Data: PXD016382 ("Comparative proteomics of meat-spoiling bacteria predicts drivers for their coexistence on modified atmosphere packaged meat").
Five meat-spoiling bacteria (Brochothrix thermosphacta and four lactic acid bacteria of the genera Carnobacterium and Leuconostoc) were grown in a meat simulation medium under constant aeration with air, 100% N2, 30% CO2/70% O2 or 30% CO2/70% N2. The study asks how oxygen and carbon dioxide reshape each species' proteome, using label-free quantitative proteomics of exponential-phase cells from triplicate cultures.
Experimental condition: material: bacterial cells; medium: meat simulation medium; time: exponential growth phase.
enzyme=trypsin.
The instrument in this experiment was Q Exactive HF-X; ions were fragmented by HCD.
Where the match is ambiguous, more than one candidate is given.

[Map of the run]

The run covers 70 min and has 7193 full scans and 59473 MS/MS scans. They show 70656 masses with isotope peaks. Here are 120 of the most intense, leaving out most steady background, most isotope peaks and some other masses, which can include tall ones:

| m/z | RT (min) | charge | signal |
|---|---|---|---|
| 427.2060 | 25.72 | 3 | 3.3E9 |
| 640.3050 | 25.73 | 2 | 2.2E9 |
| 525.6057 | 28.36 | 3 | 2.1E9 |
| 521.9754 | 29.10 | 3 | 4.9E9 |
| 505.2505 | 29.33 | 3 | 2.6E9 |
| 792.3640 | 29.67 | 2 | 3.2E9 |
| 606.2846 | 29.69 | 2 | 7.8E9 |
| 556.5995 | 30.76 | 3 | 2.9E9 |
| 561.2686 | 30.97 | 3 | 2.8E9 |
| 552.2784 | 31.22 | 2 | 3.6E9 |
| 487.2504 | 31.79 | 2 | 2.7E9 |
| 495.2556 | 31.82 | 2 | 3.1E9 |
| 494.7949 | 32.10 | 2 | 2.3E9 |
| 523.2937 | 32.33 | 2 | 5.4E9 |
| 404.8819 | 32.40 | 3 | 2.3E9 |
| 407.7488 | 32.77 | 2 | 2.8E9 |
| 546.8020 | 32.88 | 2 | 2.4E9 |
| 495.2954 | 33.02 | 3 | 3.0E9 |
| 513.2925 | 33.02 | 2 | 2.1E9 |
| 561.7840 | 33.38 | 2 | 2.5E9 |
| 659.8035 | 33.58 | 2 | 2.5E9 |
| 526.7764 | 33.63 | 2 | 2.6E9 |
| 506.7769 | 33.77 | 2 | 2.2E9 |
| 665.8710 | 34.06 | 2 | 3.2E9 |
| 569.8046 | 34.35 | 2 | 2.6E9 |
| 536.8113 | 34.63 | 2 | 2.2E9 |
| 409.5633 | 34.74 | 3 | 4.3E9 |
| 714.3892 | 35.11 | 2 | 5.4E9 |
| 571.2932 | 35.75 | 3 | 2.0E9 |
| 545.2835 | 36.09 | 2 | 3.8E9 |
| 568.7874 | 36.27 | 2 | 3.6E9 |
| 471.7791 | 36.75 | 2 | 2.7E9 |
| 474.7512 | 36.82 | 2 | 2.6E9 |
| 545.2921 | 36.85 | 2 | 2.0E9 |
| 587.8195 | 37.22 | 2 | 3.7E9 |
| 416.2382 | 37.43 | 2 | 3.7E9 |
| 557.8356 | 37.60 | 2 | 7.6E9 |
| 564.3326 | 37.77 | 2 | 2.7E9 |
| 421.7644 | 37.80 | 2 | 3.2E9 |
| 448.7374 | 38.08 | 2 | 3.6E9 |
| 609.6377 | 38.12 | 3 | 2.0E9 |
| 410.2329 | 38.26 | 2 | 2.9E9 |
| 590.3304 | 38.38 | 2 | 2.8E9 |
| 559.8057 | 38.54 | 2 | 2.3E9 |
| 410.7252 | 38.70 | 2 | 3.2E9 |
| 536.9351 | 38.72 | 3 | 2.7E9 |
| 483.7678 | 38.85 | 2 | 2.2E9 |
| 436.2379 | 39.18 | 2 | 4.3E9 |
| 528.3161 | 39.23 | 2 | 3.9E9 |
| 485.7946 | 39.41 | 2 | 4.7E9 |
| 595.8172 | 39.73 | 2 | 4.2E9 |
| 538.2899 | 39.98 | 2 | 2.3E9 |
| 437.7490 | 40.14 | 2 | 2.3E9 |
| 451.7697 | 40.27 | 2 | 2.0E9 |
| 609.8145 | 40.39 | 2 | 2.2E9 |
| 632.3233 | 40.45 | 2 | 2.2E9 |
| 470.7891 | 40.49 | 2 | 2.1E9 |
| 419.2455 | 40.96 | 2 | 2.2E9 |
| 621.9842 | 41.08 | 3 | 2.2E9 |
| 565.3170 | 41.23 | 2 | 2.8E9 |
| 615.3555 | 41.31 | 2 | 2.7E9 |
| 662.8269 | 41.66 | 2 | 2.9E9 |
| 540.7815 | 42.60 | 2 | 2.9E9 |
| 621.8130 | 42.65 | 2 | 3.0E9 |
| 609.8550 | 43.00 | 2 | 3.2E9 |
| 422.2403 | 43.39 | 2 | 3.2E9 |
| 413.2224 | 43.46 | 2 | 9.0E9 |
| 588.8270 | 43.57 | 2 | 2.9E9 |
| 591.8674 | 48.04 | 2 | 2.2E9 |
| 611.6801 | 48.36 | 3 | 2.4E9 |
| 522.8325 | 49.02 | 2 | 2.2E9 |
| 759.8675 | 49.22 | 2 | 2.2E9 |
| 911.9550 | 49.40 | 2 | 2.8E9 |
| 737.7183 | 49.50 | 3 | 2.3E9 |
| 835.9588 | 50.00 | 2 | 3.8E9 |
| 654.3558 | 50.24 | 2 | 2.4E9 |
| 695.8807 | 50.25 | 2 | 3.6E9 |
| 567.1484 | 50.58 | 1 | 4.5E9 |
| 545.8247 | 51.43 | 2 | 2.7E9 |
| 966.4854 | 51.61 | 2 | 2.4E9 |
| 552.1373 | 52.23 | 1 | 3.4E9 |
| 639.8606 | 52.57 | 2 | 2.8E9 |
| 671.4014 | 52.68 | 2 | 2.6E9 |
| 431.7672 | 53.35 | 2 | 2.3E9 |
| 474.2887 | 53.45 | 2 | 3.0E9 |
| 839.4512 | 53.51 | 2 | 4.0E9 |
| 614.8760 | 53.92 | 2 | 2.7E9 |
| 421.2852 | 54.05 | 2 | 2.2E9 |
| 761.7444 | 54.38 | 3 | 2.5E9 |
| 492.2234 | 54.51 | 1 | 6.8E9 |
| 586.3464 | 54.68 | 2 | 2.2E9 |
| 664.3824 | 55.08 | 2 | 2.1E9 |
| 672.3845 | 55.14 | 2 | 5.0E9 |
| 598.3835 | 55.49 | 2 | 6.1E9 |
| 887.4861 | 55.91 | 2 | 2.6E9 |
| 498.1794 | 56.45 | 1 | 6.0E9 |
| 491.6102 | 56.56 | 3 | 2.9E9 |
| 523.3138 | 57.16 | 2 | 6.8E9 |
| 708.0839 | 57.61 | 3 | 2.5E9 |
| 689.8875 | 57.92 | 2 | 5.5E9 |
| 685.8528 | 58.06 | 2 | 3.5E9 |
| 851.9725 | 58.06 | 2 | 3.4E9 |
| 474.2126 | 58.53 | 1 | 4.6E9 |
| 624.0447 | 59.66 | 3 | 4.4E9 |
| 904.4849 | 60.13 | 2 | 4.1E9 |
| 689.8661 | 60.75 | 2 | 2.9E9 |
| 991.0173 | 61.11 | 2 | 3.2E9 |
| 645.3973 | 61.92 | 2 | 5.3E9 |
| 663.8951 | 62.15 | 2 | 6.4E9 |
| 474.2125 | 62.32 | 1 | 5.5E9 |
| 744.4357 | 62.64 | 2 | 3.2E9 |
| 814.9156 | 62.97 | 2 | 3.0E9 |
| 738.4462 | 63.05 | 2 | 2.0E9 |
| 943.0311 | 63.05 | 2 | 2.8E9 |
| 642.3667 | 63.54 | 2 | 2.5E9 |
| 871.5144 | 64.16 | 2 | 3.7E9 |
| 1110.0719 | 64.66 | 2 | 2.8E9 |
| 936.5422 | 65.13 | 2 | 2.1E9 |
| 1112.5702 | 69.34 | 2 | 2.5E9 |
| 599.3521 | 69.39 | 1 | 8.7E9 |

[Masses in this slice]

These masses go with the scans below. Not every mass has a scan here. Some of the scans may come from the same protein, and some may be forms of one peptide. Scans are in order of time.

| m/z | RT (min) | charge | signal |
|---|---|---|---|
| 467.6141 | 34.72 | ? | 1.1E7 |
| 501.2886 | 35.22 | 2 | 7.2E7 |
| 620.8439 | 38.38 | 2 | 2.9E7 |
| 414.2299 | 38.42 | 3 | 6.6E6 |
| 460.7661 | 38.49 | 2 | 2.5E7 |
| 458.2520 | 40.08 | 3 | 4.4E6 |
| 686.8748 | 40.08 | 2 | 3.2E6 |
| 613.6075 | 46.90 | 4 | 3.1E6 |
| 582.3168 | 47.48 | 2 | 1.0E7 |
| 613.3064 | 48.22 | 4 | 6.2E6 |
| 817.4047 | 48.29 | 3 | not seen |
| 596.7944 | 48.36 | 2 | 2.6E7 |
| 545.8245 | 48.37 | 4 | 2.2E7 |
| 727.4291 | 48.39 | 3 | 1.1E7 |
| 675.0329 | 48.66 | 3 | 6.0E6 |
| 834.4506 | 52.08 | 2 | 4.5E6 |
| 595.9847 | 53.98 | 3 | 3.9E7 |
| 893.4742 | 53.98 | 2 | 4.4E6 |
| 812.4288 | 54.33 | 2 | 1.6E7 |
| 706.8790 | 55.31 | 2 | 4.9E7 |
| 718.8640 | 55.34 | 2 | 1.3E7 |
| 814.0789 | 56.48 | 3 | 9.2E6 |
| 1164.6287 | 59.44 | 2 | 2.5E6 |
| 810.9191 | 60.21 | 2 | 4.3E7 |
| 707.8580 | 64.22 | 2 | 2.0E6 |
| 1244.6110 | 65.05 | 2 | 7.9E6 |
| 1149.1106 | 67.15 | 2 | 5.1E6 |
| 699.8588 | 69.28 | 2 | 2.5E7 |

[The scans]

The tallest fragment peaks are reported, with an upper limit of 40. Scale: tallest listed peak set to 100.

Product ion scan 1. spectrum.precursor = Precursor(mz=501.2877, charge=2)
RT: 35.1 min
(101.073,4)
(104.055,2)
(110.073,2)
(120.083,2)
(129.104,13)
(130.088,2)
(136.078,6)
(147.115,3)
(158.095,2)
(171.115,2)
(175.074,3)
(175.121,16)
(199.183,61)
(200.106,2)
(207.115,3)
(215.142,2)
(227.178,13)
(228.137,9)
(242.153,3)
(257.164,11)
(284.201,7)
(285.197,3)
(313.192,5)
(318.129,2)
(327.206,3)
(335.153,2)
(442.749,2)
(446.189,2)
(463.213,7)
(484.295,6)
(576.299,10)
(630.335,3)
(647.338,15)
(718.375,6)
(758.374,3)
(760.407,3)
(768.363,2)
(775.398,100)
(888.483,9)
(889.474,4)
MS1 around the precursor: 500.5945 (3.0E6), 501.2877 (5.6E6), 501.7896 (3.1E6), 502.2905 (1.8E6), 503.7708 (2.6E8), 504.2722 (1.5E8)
Proposed sequence: IIGAAIQC[+57.0215]R (secure, 99%)
Protein: Pyruvate carboxylase (CKN69_11185, A0A7Z8CXJ8)
Fragment annotation:
- 775.398: y7
- 199.183: a2
- 175.121: y1
- 647.338: y5
- 227.178: b2
- 576.299: y4
- 888.483: y8
- 284.201: b3
- 463.213: y3
- 718.375: y6
- 313.192: internal-AIQ
- 101.073: immonium Q
- 242.153: internal-IQ
- 758.374: y7-NH3
- 171.115: internal-IG
- 200.106: internal-GAA
- 446.189: y3-NH3
- 158.095: y1-NH3
- 318.129: y2-NH3
- 335.153: y2

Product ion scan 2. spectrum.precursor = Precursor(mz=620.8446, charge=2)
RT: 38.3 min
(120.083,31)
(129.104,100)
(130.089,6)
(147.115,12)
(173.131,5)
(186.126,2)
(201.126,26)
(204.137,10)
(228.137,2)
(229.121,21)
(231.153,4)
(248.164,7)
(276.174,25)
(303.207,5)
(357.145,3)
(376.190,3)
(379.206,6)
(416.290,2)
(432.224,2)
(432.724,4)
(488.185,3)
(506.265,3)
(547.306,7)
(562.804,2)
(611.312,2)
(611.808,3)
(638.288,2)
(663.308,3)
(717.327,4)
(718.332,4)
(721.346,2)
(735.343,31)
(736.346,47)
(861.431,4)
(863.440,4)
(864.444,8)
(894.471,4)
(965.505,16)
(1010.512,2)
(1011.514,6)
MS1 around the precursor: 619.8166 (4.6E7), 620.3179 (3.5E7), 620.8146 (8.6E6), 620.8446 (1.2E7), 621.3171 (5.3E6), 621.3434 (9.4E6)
Proposed sequence: FKADEAYLVGK (probable, 90%)
Protein: Pyruvate carboxylase (CKN69_11185, A0A7Z8CXJ8)
Fragment annotation:
- 129.104: y1-H2O
- 120.083: immonium F
- 276.174: b2
- 965.505: y9
- 147.115: y1
- 204.137: y2
- 547.306: y10++
- 130.089: y1-NH3
- 303.207: y3
- 894.471: y8
- 186.126: y2-H2O
- 416.290: y4
Probably co-isolated: DLFKPSGDMTK, 2+, precursor 619.82. Ions: b2 229.121, y2 248.164, b3 376.190, y3 379.206, y6 638.288, y7 735.343, y8 863.440, y9 1010.512

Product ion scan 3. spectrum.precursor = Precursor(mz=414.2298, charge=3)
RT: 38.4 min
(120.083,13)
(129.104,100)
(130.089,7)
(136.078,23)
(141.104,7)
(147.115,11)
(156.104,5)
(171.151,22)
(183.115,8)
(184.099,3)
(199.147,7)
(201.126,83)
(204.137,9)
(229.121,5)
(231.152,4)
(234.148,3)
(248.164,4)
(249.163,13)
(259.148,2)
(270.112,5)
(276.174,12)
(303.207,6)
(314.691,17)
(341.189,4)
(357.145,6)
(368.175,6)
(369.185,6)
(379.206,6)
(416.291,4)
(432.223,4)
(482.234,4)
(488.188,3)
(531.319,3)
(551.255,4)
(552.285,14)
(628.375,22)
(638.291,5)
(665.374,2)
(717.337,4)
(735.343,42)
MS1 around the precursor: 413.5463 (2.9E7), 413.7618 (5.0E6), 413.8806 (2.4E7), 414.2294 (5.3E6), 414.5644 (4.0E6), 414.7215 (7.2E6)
Same neutral mass as scan 2, at another charge and at about the same time. Recurring here: scan 2's b2, y1, y2, y3 and y4.
Proposed sequence: FKADEAYLVGK (secure, 99%)
Protein: Pyruvate carboxylase (CKN69_11185, A0A7Z8CXJ8)
Fragment annotation:
- 129.104: y1-H2O
- 136.078: immonium Y
- 120.083: immonium F
- 276.174: b2
- 147.115: y1
- 204.137: y2
- 130.089: y1-NH3
- 303.207: y3
- 416.291: y4
- 259.148: b2-NH3
Probably co-isolated: DLFKPSGDMTK, 3+, precursor 413.55. Ions: b2 229.121, y2 248.164, y3 379.206, y5 551.255, y6 638.291, y7 735.343

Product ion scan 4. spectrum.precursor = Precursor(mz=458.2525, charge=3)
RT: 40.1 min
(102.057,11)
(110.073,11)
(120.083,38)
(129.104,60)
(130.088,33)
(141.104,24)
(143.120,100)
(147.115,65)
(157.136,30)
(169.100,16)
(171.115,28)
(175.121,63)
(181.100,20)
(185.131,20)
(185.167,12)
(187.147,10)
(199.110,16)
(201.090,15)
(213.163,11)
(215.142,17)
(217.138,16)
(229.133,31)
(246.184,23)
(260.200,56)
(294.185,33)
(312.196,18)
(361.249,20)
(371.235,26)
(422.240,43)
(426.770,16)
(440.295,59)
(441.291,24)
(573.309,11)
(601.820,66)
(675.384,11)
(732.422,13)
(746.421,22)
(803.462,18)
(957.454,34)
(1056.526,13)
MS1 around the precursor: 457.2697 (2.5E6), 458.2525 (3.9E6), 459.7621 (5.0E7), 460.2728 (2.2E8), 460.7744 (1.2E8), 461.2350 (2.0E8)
Proposed sequence: AVGLGERWEEVK (probable, 90%)
Protein: Pyruvate carboxylase (CKN69_11185, A0A7Z8CXJ8)
Fragment annotation:
- 143.120: a2
- 601.820: y10++
- 147.115: y1
- 129.104: y1-H2O
- 130.088: y1-NH3
- 171.115: b2
- 246.184: y2
- 102.057: immonium E
- 573.309: y9++

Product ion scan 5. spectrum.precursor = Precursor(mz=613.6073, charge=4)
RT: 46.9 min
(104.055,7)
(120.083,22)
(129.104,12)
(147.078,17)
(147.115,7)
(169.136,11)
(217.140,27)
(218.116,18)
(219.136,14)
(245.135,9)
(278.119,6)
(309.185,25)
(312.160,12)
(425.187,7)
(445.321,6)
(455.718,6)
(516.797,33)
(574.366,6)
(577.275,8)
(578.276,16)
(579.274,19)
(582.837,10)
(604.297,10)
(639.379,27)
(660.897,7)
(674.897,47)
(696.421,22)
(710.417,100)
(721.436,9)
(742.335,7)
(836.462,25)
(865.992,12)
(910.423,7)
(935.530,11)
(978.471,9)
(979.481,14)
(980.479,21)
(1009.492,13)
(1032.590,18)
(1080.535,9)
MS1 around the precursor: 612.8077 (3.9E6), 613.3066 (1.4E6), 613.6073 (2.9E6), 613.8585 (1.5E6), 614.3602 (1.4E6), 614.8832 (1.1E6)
Proposed sequence: DRTPITVRPGALAAPVDFEAVKK (probable, 90%)
Protein: Pyruvate carboxylase (CKN69_11185, A0A7Z8CXJ8)
Fragment annotation:
- 710.417: b14++
- 674.897: b13++
- 516.797: y9++
- 639.379: b12++
- 836.462: y7
- 120.083: immonium F
- 1032.590: y9
- 129.104: y1-H2O
- 312.160: internal-PVD
- 865.992: b17++
- 935.530: y8
- 582.837: b11++
- 721.436: y6
- 147.115: y1
- 574.366: y5
- 445.321: y4

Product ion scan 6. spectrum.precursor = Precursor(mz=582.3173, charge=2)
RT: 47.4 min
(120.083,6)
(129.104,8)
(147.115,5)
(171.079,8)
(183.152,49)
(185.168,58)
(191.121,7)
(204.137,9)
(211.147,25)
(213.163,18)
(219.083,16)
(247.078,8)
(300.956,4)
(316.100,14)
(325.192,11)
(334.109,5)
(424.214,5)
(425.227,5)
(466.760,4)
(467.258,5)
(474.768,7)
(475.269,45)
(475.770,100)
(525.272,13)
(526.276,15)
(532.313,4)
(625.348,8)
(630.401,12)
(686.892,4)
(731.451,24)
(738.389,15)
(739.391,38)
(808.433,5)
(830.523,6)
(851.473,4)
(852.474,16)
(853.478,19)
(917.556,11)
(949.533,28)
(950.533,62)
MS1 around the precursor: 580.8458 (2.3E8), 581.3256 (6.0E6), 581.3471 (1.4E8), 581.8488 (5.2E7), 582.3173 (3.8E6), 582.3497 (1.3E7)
Proposed sequence: DMSVTGTAILR (probable, 90%)
Protein: Pyruvate carboxylase (CKN69_11185, A0A7Z8CXJ8)
Fragment annotation:
- 731.451: y7
- 219.083: a2
- 316.100: b3-H2O
- 630.401: y6
- 917.556: y9
- 247.078: b2
- 830.523: y8
- 334.109: b3

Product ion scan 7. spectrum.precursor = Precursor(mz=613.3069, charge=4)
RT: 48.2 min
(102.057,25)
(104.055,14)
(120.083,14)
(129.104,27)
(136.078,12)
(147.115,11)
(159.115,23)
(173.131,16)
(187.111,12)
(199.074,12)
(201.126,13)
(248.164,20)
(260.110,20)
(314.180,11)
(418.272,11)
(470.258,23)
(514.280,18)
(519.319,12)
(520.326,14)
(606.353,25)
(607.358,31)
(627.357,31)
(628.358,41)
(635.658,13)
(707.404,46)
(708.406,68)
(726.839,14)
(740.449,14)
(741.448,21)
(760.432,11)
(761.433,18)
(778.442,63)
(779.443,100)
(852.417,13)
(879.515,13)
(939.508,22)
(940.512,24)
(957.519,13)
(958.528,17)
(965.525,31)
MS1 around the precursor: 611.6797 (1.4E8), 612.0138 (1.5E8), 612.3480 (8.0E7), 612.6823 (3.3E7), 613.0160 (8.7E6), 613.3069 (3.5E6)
Proposed sequence: VTTEDPMNHFLPDTGKIDTYR (uncertain, 45%)
Protein: Pyruvate carboxylase (CKN69_11185, A0A7Z8CXJ8), if the peptide is right
Fragment annotation:
- 173.131: a2
- 104.055: immonium M
- 120.083: immonium F
- 201.126: b2
- 635.658: y16+++
- 136.078: immonium Y

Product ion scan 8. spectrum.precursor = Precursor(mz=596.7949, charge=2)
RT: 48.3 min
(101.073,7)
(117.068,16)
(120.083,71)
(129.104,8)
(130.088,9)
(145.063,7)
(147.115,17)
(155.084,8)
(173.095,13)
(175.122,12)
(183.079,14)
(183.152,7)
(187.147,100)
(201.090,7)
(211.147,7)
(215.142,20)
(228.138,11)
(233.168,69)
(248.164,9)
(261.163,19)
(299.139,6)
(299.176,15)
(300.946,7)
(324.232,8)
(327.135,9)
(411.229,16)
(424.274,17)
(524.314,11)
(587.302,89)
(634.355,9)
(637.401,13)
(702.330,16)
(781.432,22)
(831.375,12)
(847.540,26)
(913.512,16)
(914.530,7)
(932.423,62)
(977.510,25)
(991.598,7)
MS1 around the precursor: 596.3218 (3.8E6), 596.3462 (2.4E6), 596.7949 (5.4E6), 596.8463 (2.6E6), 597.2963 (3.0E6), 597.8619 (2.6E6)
Proposed sequence: FLTEDPWER (secure, 99%)
Protein: Pyruvate carboxylase (CKN69_11185, A0A7Z8CXJ8)
Fragment annotation:
- 187.147: internal-LT-CO
- 587.302: y4
- 120.083: immonium F
- 233.168: a2
- 932.423: y7
- 215.142: internal-LT
- 261.163: b2
- 702.330: y5
- 831.375: y6
- 175.122: y1
Probably co-isolated: EAGSPLLIYTK, 2+, precursor 596.34. Ions: y1 147.115, b2 201.090, y2 248.164, y3 411.229, y4 524.314, y5 637.401, y7 847.540, y9 991.598

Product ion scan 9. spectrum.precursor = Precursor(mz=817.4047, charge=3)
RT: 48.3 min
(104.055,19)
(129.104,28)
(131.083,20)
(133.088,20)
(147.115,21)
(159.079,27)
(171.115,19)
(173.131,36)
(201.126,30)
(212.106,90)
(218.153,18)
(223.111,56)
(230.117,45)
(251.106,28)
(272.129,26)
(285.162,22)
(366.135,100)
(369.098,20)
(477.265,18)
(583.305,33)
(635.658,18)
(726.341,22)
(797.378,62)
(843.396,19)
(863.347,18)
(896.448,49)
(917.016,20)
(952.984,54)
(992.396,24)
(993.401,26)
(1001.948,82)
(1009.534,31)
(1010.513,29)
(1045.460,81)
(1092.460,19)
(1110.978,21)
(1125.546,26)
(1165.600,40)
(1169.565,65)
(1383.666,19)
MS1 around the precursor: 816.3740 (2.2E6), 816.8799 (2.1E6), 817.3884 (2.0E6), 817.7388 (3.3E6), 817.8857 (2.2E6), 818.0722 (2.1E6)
Proposed sequence: VTTEDPMNHFLPDTGKIDTYR (uncertain, 60%)
Protein: Pyruvate carboxylase (CKN69_11185, A0A7Z8CXJ8), if the peptide is right
Fragment annotation:
- 952.984: y16++
- 1165.600: y10
- 173.131: a2
- 583.305: y10++
- 201.126: b2
- 1125.546: y19++
- 104.055: immonium M
- 477.265: y8++

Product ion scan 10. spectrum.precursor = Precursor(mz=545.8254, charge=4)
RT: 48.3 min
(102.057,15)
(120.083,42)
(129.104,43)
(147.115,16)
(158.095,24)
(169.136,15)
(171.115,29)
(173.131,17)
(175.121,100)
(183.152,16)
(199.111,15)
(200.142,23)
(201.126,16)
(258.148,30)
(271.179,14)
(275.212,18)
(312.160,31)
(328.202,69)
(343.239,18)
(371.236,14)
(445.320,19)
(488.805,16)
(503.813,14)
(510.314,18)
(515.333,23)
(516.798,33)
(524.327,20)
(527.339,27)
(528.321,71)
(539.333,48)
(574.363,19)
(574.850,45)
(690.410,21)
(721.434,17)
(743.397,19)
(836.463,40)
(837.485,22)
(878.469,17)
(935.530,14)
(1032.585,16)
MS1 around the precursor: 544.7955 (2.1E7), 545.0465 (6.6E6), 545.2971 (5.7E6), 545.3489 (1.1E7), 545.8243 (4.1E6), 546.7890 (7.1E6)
Against scan 5, this peptide measures about 271.13 Da lighter. The peaks in common include that scan's y1, y4, y5, y6, y7, y8, y9 and y9++. Shifted by that mass, divided by the ion's charge: that scan's b12++ to 503.813 (b10++ here), b13++ to 539.333 (b11++ here), b14++ to 574.850 (b12++ here).
Proposed sequence: TPITVRPGALAAPVDFEAVKK (secure, 99%)
Protein: Pyruvate carboxylase (CKN69_11185, A0A7Z8CXJ8)
Fragment annotation:
- 539.333: b11++
- 574.850: b12++
- 129.104: y1-H2O
- 120.083: immonium F
- 836.463: y7
- 516.798: y9++
- 312.160: internal-PVD
- 171.115: a2
- 574.363: y5
- 445.320: y4
- 275.212: y2
- 721.434: y6
- 1032.585: y9
- 147.115: y1
- 199.111: b2
- 102.057: immonium E
- 503.813: b10++
- 935.530: y8

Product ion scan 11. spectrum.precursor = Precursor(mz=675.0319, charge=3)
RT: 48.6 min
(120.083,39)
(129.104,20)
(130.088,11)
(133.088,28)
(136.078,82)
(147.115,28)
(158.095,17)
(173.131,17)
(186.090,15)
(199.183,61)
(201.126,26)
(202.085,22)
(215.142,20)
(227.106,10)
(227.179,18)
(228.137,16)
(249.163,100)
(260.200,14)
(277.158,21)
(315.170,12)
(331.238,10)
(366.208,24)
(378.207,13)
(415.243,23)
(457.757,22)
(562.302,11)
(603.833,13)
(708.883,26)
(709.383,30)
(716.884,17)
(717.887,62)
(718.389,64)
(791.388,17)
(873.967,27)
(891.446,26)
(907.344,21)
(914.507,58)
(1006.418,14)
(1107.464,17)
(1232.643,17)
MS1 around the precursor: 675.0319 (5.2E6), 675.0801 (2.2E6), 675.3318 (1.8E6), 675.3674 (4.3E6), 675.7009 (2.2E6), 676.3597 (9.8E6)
Proposed sequence: YISNITVNGFPGIEKNEK (probable, 90%)
Protein: Pyruvate carboxylase (CKN69_11185, A0A7Z8CXJ8)
Fragment annotation:
- 249.163: a2
- 136.078: immonium Y
- 914.507: y8
- 120.083: immonium F
- 147.115: y1
- 873.967: y16++
- 457.757: y8++
- 277.158: b2
- 129.104: y1-H2O
- 1232.643: y11
- 716.884: y13++
- 315.170: y5-H2O++
- 130.088: y1-NH3

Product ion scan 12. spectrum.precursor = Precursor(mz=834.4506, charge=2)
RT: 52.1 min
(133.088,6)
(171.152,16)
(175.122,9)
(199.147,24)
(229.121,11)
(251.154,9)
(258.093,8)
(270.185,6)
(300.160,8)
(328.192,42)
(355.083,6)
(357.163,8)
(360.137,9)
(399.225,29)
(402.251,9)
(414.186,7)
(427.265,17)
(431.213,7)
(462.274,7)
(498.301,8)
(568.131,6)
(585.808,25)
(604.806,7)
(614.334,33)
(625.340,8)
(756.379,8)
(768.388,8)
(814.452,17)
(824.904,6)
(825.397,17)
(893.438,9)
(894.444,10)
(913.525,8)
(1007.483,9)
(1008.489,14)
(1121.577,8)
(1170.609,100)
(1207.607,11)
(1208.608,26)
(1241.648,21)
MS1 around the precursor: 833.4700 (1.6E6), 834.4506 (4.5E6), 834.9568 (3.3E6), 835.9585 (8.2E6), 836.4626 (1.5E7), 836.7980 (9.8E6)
Proposed sequence: VVEVAPC[+57.0215]VSIPDNLR (probable, 90%)
Protein: Pyruvate carboxylase (CKN69_11185, A0A7Z8CXJ8)
Fragment annotation:
- 1170.609: y10
- 328.192: b3
- 614.334: y5
- 585.808: y10++
- 199.147: b2
- 1241.648: y11
- 427.265: b4
- 814.452: y7
- 171.152: a2
- 229.121: internal-VE
- 402.251: y3
- 175.122: y1
- 357.163: internal-PC[+57.0215]V
- 300.160: internal-EVA
- 498.301: b5
- 913.525: y8
- 258.093: internal-PC[+57.0215]

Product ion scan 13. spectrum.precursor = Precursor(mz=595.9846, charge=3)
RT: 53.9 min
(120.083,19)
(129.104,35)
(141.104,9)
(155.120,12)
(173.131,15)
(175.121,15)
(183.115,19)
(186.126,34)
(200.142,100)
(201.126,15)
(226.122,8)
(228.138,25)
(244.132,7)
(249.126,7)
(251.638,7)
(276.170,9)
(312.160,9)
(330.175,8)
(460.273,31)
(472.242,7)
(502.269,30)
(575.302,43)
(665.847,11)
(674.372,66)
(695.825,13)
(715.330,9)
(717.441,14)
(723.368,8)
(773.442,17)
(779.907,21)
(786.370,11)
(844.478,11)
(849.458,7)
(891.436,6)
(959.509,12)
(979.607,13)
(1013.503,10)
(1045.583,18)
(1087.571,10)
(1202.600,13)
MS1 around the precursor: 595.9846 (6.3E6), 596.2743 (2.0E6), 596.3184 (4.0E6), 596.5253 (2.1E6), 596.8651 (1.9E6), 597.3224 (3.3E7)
Proposed sequence: NILDKDGADAVVDWVR (secure, 99%)
Protein: Pyruvate carboxylase (CKN69_11185, A0A7Z8CXJ8)
Fragment annotation:
- 200.142: a2
- 674.372: y5
- 575.302: y4
- 460.273: y3
- 228.138: b2
- 779.907: y14++
- 773.442: y6
- 175.121: y1
- 1202.600: y11
- 959.509: y8
- 844.478: y7
- 665.847: y12++
- 1087.571: y10
- 1013.503: b10
- 723.368: y13++
- 244.132: internal-DK

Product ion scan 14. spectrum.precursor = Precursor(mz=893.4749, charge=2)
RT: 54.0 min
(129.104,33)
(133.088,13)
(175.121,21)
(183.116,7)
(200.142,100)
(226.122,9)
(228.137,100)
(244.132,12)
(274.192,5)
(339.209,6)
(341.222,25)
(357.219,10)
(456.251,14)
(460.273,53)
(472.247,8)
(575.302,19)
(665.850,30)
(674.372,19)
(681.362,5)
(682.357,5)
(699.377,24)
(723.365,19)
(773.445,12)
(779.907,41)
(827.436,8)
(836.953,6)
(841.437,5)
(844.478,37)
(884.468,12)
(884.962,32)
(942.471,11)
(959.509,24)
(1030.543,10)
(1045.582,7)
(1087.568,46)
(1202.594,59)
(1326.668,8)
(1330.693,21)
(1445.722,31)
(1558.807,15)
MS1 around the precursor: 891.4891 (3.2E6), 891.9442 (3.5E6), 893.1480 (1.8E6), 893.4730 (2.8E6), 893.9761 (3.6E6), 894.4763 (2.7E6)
Same neutral mass as scan 13, at another charge and at about the same time. Shared peaks include scan 13's y6, y7, y8, y10, y11, y12++, y13++ and y14++.
Proposed sequence: NILDKDGADAVVDWVR (secure, 99%)
Protein: Pyruvate carboxylase (CKN69_11185, A0A7Z8CXJ8)
Fragment annotation:
- 200.142: a2
- 228.137: b2
- 1202.594: y11
- 460.273: y3
- 1087.568: y10
- 779.907: y14++
- 844.478: y7
- 884.962: precursor-NH3++
- 1445.722: y13
- 665.850: y12++
- 341.222: b3
- 959.509: y8
- 699.377: b6
- 1330.693: y12
- 175.121: y1
- 674.372: y5
- 723.365: y13++
- 575.302: y4
- 1558.807: y14
- 456.251: b4
- 244.132: internal-DK
- 773.445: y6
- 884.468: precursor-H2O++
- 942.471: b9
- 357.219: internal-LDK
- 1030.543: y9
- 472.247: internal-LDKD
- 827.436: b8
- 1326.668: b13
- 274.192: y2
- 681.362: b6-H2O
- 682.357: b6-NH3

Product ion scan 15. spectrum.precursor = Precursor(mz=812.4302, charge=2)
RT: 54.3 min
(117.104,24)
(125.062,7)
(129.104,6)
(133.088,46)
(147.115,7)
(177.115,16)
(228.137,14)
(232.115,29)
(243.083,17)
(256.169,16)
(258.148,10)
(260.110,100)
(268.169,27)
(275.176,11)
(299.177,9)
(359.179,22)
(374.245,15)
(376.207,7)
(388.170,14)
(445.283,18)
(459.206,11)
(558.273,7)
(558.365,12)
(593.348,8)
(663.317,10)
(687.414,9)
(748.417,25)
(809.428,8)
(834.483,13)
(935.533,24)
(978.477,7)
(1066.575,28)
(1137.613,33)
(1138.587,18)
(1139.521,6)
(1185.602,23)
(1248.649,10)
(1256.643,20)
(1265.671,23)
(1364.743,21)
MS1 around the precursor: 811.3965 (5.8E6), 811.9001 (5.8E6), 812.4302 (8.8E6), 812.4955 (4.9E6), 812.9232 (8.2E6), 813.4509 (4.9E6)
Proposed sequence: VC[+57.0215]VQAMTFELAVQK (secure, 99%)
Protein: Pyruvate carboxylase (CKN69_11185, A0A7Z8CXJ8)
Fragment annotation:
- 260.110: b2
- 1137.613: y10
- 232.115: a2
- 1066.575: y9
- 935.533: y8
- 1265.671: y11
- 359.179: b3
- 1364.743: y12
- 445.283: y4
- 374.245: y3
- 228.137: internal-VQ
- 388.170: internal-C[+57.0215]VQ
- 834.483: y7
- 558.365: y5
- 459.206: internal-C[+57.0215]VQA
- 275.176: y2
- 1248.649: y11-NH3
- 258.148: y2-NH3
- 299.177: internal-VQA
- 687.414: y6
- 558.273: b5
- 147.115: y1
- 129.104: y1-H2O
Probably co-isolated: VGVIAGGYVTDGFITR, 2+, precursor 812.95. Ions: b3 256.169, y5 593.348, y7 809.428, y11 1185.602, y12 1256.643

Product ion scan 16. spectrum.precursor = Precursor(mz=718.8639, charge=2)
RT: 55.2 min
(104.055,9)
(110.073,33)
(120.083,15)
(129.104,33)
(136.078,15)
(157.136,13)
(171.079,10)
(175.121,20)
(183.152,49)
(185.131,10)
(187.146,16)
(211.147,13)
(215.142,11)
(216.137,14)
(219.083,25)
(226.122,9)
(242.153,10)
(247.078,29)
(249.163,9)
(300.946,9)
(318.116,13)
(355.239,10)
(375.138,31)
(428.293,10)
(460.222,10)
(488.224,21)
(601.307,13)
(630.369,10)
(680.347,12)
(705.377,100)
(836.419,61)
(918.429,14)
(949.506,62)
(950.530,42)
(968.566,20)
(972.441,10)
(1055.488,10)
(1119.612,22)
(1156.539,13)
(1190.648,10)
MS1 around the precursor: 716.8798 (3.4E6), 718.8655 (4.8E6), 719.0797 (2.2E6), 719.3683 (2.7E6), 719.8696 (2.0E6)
Proposed sequence: DMAGLLMPQAAYR (secure, 99%)
Protein: Pyruvate carboxylase (CKN69_11185, A0A7Z8CXJ8)
Fragment annotation:
- 705.377: y6
- 949.506: y8
- 836.419: y7
- 375.138: b4
- 247.078: b2
- 219.083: a2
- 1119.612: y10
- 488.224: b5
- 175.121: y1
- 136.078: immonium Y
- 601.307: b6
- 318.116: b3
- 355.239: internal-AGLL
- 242.153: internal-AGL
- 1190.648: y11
- 104.055: immonium M
- 226.122: internal-PQ

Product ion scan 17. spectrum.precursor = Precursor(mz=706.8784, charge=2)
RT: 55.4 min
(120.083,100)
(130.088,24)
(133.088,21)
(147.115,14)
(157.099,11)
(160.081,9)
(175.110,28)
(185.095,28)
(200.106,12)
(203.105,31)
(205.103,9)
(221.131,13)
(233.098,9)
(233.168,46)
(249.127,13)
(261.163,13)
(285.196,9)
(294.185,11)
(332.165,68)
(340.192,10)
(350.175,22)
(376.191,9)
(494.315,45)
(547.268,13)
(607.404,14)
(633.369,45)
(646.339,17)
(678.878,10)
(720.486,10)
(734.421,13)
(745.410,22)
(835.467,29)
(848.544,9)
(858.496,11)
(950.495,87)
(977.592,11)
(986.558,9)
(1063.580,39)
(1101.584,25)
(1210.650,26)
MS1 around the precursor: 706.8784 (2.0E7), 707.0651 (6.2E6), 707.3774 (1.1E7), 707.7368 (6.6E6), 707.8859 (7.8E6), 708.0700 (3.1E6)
Proposed sequence: TTFIDTTPELFK (secure, 99%)
Protein: Pyruvate carboxylase (CKN69_11185, A0A7Z8CXJ8)
Fragment annotation:
- 120.083: immonium F
- 950.495: y8
- 332.165: b3-H2O
- 233.168: internal-FI-CO
- 633.369: y5
- 1063.580: y9
- 203.105: b2
- 835.467: y7
- 185.095: b2-H2O
- 175.110: a2
- 1210.650: y10
- 130.088: y1-NH3
- 350.175: b3
- 147.115: y1
- 734.421: y6
- 221.131: internal-TF-CO
- 261.163: internal-FI
- 249.127: internal-TF
- 294.185: y2
- 340.192: internal-PEL
- 376.191: internal-FID
Probably co-isolated: AGAIDQLVVWGER, 2+, precursor 707.39. Ions: b3 200.106, y4 547.268, y5 646.339, y6 745.410, y7 858.496, y8 986.558, y9 1101.584

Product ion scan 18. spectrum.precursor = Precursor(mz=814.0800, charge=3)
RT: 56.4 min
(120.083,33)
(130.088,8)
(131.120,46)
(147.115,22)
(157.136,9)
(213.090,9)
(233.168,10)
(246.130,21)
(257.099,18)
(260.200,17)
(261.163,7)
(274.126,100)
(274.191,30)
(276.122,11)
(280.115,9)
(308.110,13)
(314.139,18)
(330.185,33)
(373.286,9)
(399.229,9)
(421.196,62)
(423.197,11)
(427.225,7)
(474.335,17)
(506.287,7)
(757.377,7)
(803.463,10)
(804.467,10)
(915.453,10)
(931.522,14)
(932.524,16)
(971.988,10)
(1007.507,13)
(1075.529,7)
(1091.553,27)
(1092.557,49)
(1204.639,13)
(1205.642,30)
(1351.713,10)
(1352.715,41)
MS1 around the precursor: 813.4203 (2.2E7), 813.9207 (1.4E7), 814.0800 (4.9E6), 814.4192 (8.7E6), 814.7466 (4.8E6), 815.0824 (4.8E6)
Proposed sequence: TPDIAIENVQQLNHYWEDVR (uncertain, 60%)
Protein: Pyruvate carboxylase (CKN69_11185, A0A7Z8CXJ8), if the peptide is right
Fragment annotation:
- 274.191: y2
- 314.139: b3
- 1007.507: y16++
- 915.453: y14++
- 971.988: y15++
- 399.229: a4
- 427.225: b4
Probably co-isolated: LC[+57.0215]FLC[+57.0215]QDDVTLIK, 2+, precursor 812.92. Ions: y1 147.115, y2 260.200, b2 274.126, y3 373.286, b3 421.196, y4 474.335, y7 803.463, y8 931.522, y9 1091.553, y10 1204.639, y11 1351.713

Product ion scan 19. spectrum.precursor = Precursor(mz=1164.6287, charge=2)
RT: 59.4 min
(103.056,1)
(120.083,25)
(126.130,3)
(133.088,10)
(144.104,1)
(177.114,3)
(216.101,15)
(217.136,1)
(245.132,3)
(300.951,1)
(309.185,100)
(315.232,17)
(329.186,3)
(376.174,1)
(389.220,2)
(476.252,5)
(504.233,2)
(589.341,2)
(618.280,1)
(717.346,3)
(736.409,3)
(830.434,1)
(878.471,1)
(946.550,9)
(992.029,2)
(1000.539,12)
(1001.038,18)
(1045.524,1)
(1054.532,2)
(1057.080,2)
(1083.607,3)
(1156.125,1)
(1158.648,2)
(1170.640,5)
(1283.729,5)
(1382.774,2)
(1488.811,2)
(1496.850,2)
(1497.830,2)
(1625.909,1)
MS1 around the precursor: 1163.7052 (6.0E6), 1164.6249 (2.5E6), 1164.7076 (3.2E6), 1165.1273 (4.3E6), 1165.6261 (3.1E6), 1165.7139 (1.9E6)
Proposed sequence: TNIPFMQNVISHPIFLSGNAK (secure, 99%)
Protein: Pyruvate carboxylase (CKN69_11185, A0A7Z8CXJ8)
Fragment annotation:
- 120.083: immonium F
- 1001.038: y18++ iso1
- 216.101: b2
- 1000.539: y18++
- 946.550: y9
- 1283.729: y12
- 476.252: y5
- 1170.640: y11
- 329.186: b3
- 1083.607: y10
- 736.409: y7
- 717.346: internal-PFMQNV
- 504.233: internal-PFMQ
- 389.220: y4
- 992.029: y18-NH3++
- 589.341: y6
- 1496.850: y14
- 1057.080: y19++
- 1045.524: b9
- 376.174: internal-PFM
- 618.280: internal-PFMQN
- 878.471: y16++
- 1156.125: precursor-NH3++

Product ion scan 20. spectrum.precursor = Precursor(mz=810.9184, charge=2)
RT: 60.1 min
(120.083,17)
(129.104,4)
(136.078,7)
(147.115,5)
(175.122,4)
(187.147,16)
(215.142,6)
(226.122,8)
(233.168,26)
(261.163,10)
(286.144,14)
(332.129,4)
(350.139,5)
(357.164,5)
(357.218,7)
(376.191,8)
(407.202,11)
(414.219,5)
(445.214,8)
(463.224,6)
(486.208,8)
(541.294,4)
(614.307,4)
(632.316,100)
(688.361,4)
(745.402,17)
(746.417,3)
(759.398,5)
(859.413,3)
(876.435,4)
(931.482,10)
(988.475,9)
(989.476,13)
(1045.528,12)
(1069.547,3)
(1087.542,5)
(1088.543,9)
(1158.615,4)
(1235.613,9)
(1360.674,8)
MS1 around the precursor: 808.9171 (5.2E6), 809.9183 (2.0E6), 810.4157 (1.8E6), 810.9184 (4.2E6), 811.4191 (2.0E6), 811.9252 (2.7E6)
Proposed sequence: IFDSLNWIPQMEK (secure, 99%)
Protein: Pyruvate carboxylase (CKN69_11185, A0A7Z8CXJ8)
Fragment annotation:
- 632.316: y5
- 233.168: a2
- 120.083: immonium F
- 745.402: y6
- 1045.528: y8
- 407.202: y3
- 261.163: b2
- 931.482: y7
- 445.214: b4-H2O
- 226.122: internal-PQ
- 486.208: internal-PQME
- 376.191: b3
- 1360.674: y11
- 463.224: b4
- 357.164: internal-PQM
- 414.219: internal-LNW
- 350.139: internal-FDS
- 147.115: y1
- 1158.615: y9
- 332.129: internal-FDS-H2O
- 876.435: b7
- 129.104: y1-H2O
- 614.307: y5-H2O
- 859.413: b7-NH3
- 1069.547: b9-NH3

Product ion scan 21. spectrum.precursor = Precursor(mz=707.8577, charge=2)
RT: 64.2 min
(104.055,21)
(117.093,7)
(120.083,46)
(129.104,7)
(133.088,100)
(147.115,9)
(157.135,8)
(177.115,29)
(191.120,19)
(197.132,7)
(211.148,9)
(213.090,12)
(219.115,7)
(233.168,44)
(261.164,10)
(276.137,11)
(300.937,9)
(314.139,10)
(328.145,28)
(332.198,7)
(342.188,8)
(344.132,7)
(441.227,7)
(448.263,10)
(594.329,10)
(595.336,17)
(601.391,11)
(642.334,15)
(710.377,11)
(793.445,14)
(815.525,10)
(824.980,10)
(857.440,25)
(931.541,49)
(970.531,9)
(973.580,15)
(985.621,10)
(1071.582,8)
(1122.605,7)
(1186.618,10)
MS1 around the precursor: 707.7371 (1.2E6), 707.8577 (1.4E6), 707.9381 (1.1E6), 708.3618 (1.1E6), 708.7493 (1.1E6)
Proposed sequence: MPDTLFQM[+15.9949]LFR (secure, 99%)
Protein: Pyruvate carboxylase (CKN69_11185, A0A7Z8CXJ8)
Fragment annotation:
- 120.083: immonium F
- 857.440: y6
- 104.055: immonium M
- 642.334: y10++
- 793.445: y6-CH4SO
- 710.377: y5
- 1186.618: y9
- 314.139: internal-PDT
- 970.531: y7
- 1071.582: y8
- 1122.605: y9-CH4SO
- 344.132: b3

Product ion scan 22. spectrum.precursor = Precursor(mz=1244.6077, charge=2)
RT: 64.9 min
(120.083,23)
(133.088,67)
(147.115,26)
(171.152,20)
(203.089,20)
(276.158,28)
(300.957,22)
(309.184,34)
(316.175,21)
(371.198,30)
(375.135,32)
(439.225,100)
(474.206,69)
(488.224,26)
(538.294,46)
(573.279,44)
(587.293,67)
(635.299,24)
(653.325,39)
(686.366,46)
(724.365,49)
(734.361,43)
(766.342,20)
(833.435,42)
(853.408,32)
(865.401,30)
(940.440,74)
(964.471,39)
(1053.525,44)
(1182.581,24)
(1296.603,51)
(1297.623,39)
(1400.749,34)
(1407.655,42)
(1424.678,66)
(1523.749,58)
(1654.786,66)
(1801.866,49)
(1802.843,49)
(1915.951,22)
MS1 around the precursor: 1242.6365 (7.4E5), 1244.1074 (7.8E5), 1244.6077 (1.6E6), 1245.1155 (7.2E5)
Proposed sequence: VVGDMALFMVQNELSEADVYEK selected as M+1 (secure, 99%)
Protein: Pyruvate carboxylase (CKN69_11185, A0A7Z8CXJ8)
Fragment annotation:
- 439.225: y3
- 940.440: y8
- 1654.786: y14
- 1424.678: y12
- 1523.749: y13
- 1296.603: y11
- 724.365: y6
- 1801.866: y15
- 686.366: b7
- 538.294: y4
- 573.279: b6
- 1053.525: y9
- 1407.655: y12-NH3
- 833.435: b8
- 653.325: y5
- 964.471: b9
- 853.408: y7
- 371.198: b4
- 276.158: y2
- 147.115: y1
- 1182.581: y10
- 120.083: immonium F
- 316.175: internal-MAL
- 171.152: a2
- 203.089: internal-MA

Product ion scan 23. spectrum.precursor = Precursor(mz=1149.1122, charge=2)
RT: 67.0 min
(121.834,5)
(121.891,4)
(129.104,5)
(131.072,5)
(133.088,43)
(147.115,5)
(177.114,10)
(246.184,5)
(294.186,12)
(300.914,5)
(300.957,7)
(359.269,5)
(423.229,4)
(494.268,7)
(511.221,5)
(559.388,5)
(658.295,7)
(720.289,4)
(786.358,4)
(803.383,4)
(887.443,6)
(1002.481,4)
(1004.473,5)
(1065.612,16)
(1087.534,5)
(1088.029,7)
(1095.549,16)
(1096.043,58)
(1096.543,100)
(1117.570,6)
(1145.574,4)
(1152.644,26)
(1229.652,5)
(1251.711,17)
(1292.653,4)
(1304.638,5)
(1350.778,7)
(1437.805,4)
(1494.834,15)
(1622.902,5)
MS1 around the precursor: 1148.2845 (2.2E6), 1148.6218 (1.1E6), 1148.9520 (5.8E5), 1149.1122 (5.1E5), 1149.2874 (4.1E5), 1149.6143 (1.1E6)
Proposed sequence: LDAGNGFQGSVVSPFFDSLLVK (secure, 99%)
Protein: Pyruvate carboxylase (CKN69_11185, A0A7Z8CXJ8)
Fragment annotation:
- 1152.644: y10
- 1251.711: y11
- 1065.612: y9
- 1494.834: y14
- 1350.778: y12
- 658.295: b7-NH3
- 1117.570: a12
- 129.104: y1-H2O
- 511.221: b6-NH3
- 1622.902: y15
- 147.115: y1
- 559.388: y5
- 359.269: y3
- 246.184: y2
- 803.383: b8
- 1437.805: y13
- 786.358: b8-NH3
- 1145.574: b12

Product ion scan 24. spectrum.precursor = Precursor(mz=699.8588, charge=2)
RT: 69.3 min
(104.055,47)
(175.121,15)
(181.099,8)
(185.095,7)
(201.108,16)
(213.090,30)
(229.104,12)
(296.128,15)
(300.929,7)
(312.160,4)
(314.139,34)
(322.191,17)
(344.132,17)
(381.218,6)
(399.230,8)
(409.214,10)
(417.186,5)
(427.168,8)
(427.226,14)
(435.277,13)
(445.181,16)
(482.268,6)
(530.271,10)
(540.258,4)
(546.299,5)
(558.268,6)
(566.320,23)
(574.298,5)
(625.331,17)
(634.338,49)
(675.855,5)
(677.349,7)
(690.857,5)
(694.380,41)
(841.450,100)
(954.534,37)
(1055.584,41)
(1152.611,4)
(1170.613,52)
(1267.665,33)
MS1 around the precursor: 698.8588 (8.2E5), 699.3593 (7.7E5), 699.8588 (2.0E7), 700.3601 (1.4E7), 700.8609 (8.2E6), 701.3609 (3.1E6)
Relative to scan 21, the neutral mass is about 16.00 Da lighter. Shared peaks include scan 21's b3. Moved by the same mass: that scan's y5 to 694.380, y6 to 841.450, y7 to 954.534, y8 to 1055.584, y9 to 1170.613.
Proposed sequence: MPDTLFQMLFR (secure, 99%)
Protein: Pyruvate carboxylase (CKN69_11185, A0A7Z8CXJ8)
Fragment annotation:
- 841.450: y6
- 1170.613: y9
- 634.338: y10++
- 104.055: immonium M
- 1055.584: y8
- 694.380: y5
- 954.534: y7
- 314.139: internal-PDT
- 1267.665: y10
- 213.090: internal-PD
- 566.320: y4
- 625.331: y10-H2O++
- 322.191: y2
- 344.132: b3
- 201.108: a2
- 445.181: b4
- 175.121: y1
- 296.128: internal-PDT-H2O
- 427.226: internal-PDTL
- 435.277: y3
- 229.104: b2
- 530.271: a5
- 427.168: b4-H2O
- 185.095: internal-PD-CO
- 677.349: y5-NH3
- 558.268: b5
- 574.298: internal-PDTLF
- 690.857: precursor-H2O++
- 417.186: a4
- 1152.611: y9-H2O
- 540.258: b5-H2O

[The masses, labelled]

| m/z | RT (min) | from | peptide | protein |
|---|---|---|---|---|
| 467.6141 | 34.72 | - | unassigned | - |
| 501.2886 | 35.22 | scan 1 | IIGAAIQC[+57.0215]R | Pyruvate carboxylase (A0A7Z8CXJ8) |
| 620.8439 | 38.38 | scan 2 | FKADEAYLVGK | Pyruvate carboxylase (A0A7Z8CXJ8) |
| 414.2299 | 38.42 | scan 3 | FKADEAYLVGK | Pyruvate carboxylase (A0A7Z8CXJ8) |
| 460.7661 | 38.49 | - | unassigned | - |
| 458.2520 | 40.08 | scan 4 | AVGLGERWEEVK | Pyruvate carboxylase (A0A7Z8CXJ8) |
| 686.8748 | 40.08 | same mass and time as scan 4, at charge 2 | AVGLGERWEEVK | Pyruvate carboxylase (A0A7Z8CXJ8) |
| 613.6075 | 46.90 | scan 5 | DRTPITVRPGALAAPVDFEAVKK | Pyruvate carboxylase (A0A7Z8CXJ8) |
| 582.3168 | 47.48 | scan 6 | DMSVTGTAILR | Pyruvate carboxylase (A0A7Z8CXJ8) |
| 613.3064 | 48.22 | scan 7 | VTTEDPMNHFLPDTGKIDTYR (only a guess) | Pyruvate carboxylase (A0A7Z8CXJ8), if the peptide is right |
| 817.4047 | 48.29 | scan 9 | VTTEDPMNHFLPDTGKIDTYR (uncertain) | Pyruvate carboxylase (A0A7Z8CXJ8), if the peptide is right |
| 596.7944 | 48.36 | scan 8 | FLTEDPWER | Pyruvate carboxylase (A0A7Z8CXJ8) |
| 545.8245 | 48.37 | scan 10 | TPITVRPGALAAPVDFEAVKK | Pyruvate carboxylase (A0A7Z8CXJ8) |
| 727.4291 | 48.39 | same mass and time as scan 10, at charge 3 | TPITVRPGALAAPVDFEAVKK | Pyruvate carboxylase (A0A7Z8CXJ8) |
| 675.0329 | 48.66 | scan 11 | YISNITVNGFPGIEKNEK | Pyruvate carboxylase (A0A7Z8CXJ8) |
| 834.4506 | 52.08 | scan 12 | VVEVAPC[+57.0215]VSIPDNLR | Pyruvate carboxylase (A0A7Z8CXJ8) |
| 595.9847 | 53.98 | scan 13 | NILDKDGADAVVDWVR | Pyruvate carboxylase (A0A7Z8CXJ8) |
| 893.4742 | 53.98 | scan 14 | NILDKDGADAVVDWVR | Pyruvate carboxylase (A0A7Z8CXJ8) |
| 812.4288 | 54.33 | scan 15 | VC[+57.0215]VQAMTFELAVQK | Pyruvate carboxylase (A0A7Z8CXJ8) |
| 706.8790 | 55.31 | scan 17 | TTFIDTTPELFK | Pyruvate carboxylase (A0A7Z8CXJ8) |
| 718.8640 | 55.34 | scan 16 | DMAGLLMPQAAYR | Pyruvate carboxylase (A0A7Z8CXJ8) |
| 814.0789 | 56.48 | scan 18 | TPDIAIENVQQLNHYWEDVR (uncertain) | Pyruvate carboxylase (A0A7Z8CXJ8), if the peptide is right |
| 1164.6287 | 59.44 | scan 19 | TNIPFMQNVISHPIFLSGNAK | Pyruvate carboxylase (A0A7Z8CXJ8) |
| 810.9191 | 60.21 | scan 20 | IFDSLNWIPQMEK | Pyruvate carboxylase (A0A7Z8CXJ8) |
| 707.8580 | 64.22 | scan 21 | MPDTLFQM[+15.9949]LFR | Pyruvate carboxylase (A0A7Z8CXJ8) |
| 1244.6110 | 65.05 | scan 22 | VVGDMALFMVQNELSEADVYEK selected as M+1 | Pyruvate carboxylase (A0A7Z8CXJ8) |
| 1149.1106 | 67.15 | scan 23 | LDAGNGFQGSVVSPFFDSLLVK | Pyruvate carboxylase (A0A7Z8CXJ8) |
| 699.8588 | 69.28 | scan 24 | MPDTLFQMLFR | Pyruvate carboxylase (A0A7Z8CXJ8) |

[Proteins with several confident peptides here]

- Scans 1, 2, 3, 4, 5, 6, 8, 10, 11, 12, 13, 14, 15, 16, 17, 19, 20, 21, 22, 23 and 24: 18 peptides of Pyruvate carboxylase (CKN69_11185, A0A7Z8CXJ8). These scans cover residues 42-52, 238-252, 334-342, 372-407, 422-454, 468-485, 509-524, 584-592, 600-610, 642-654, 708-720, 843-854, 876-897, 933-955 and 1054-1064 of its 1143 residues. Scans 7, 9 and 18 may belong here too.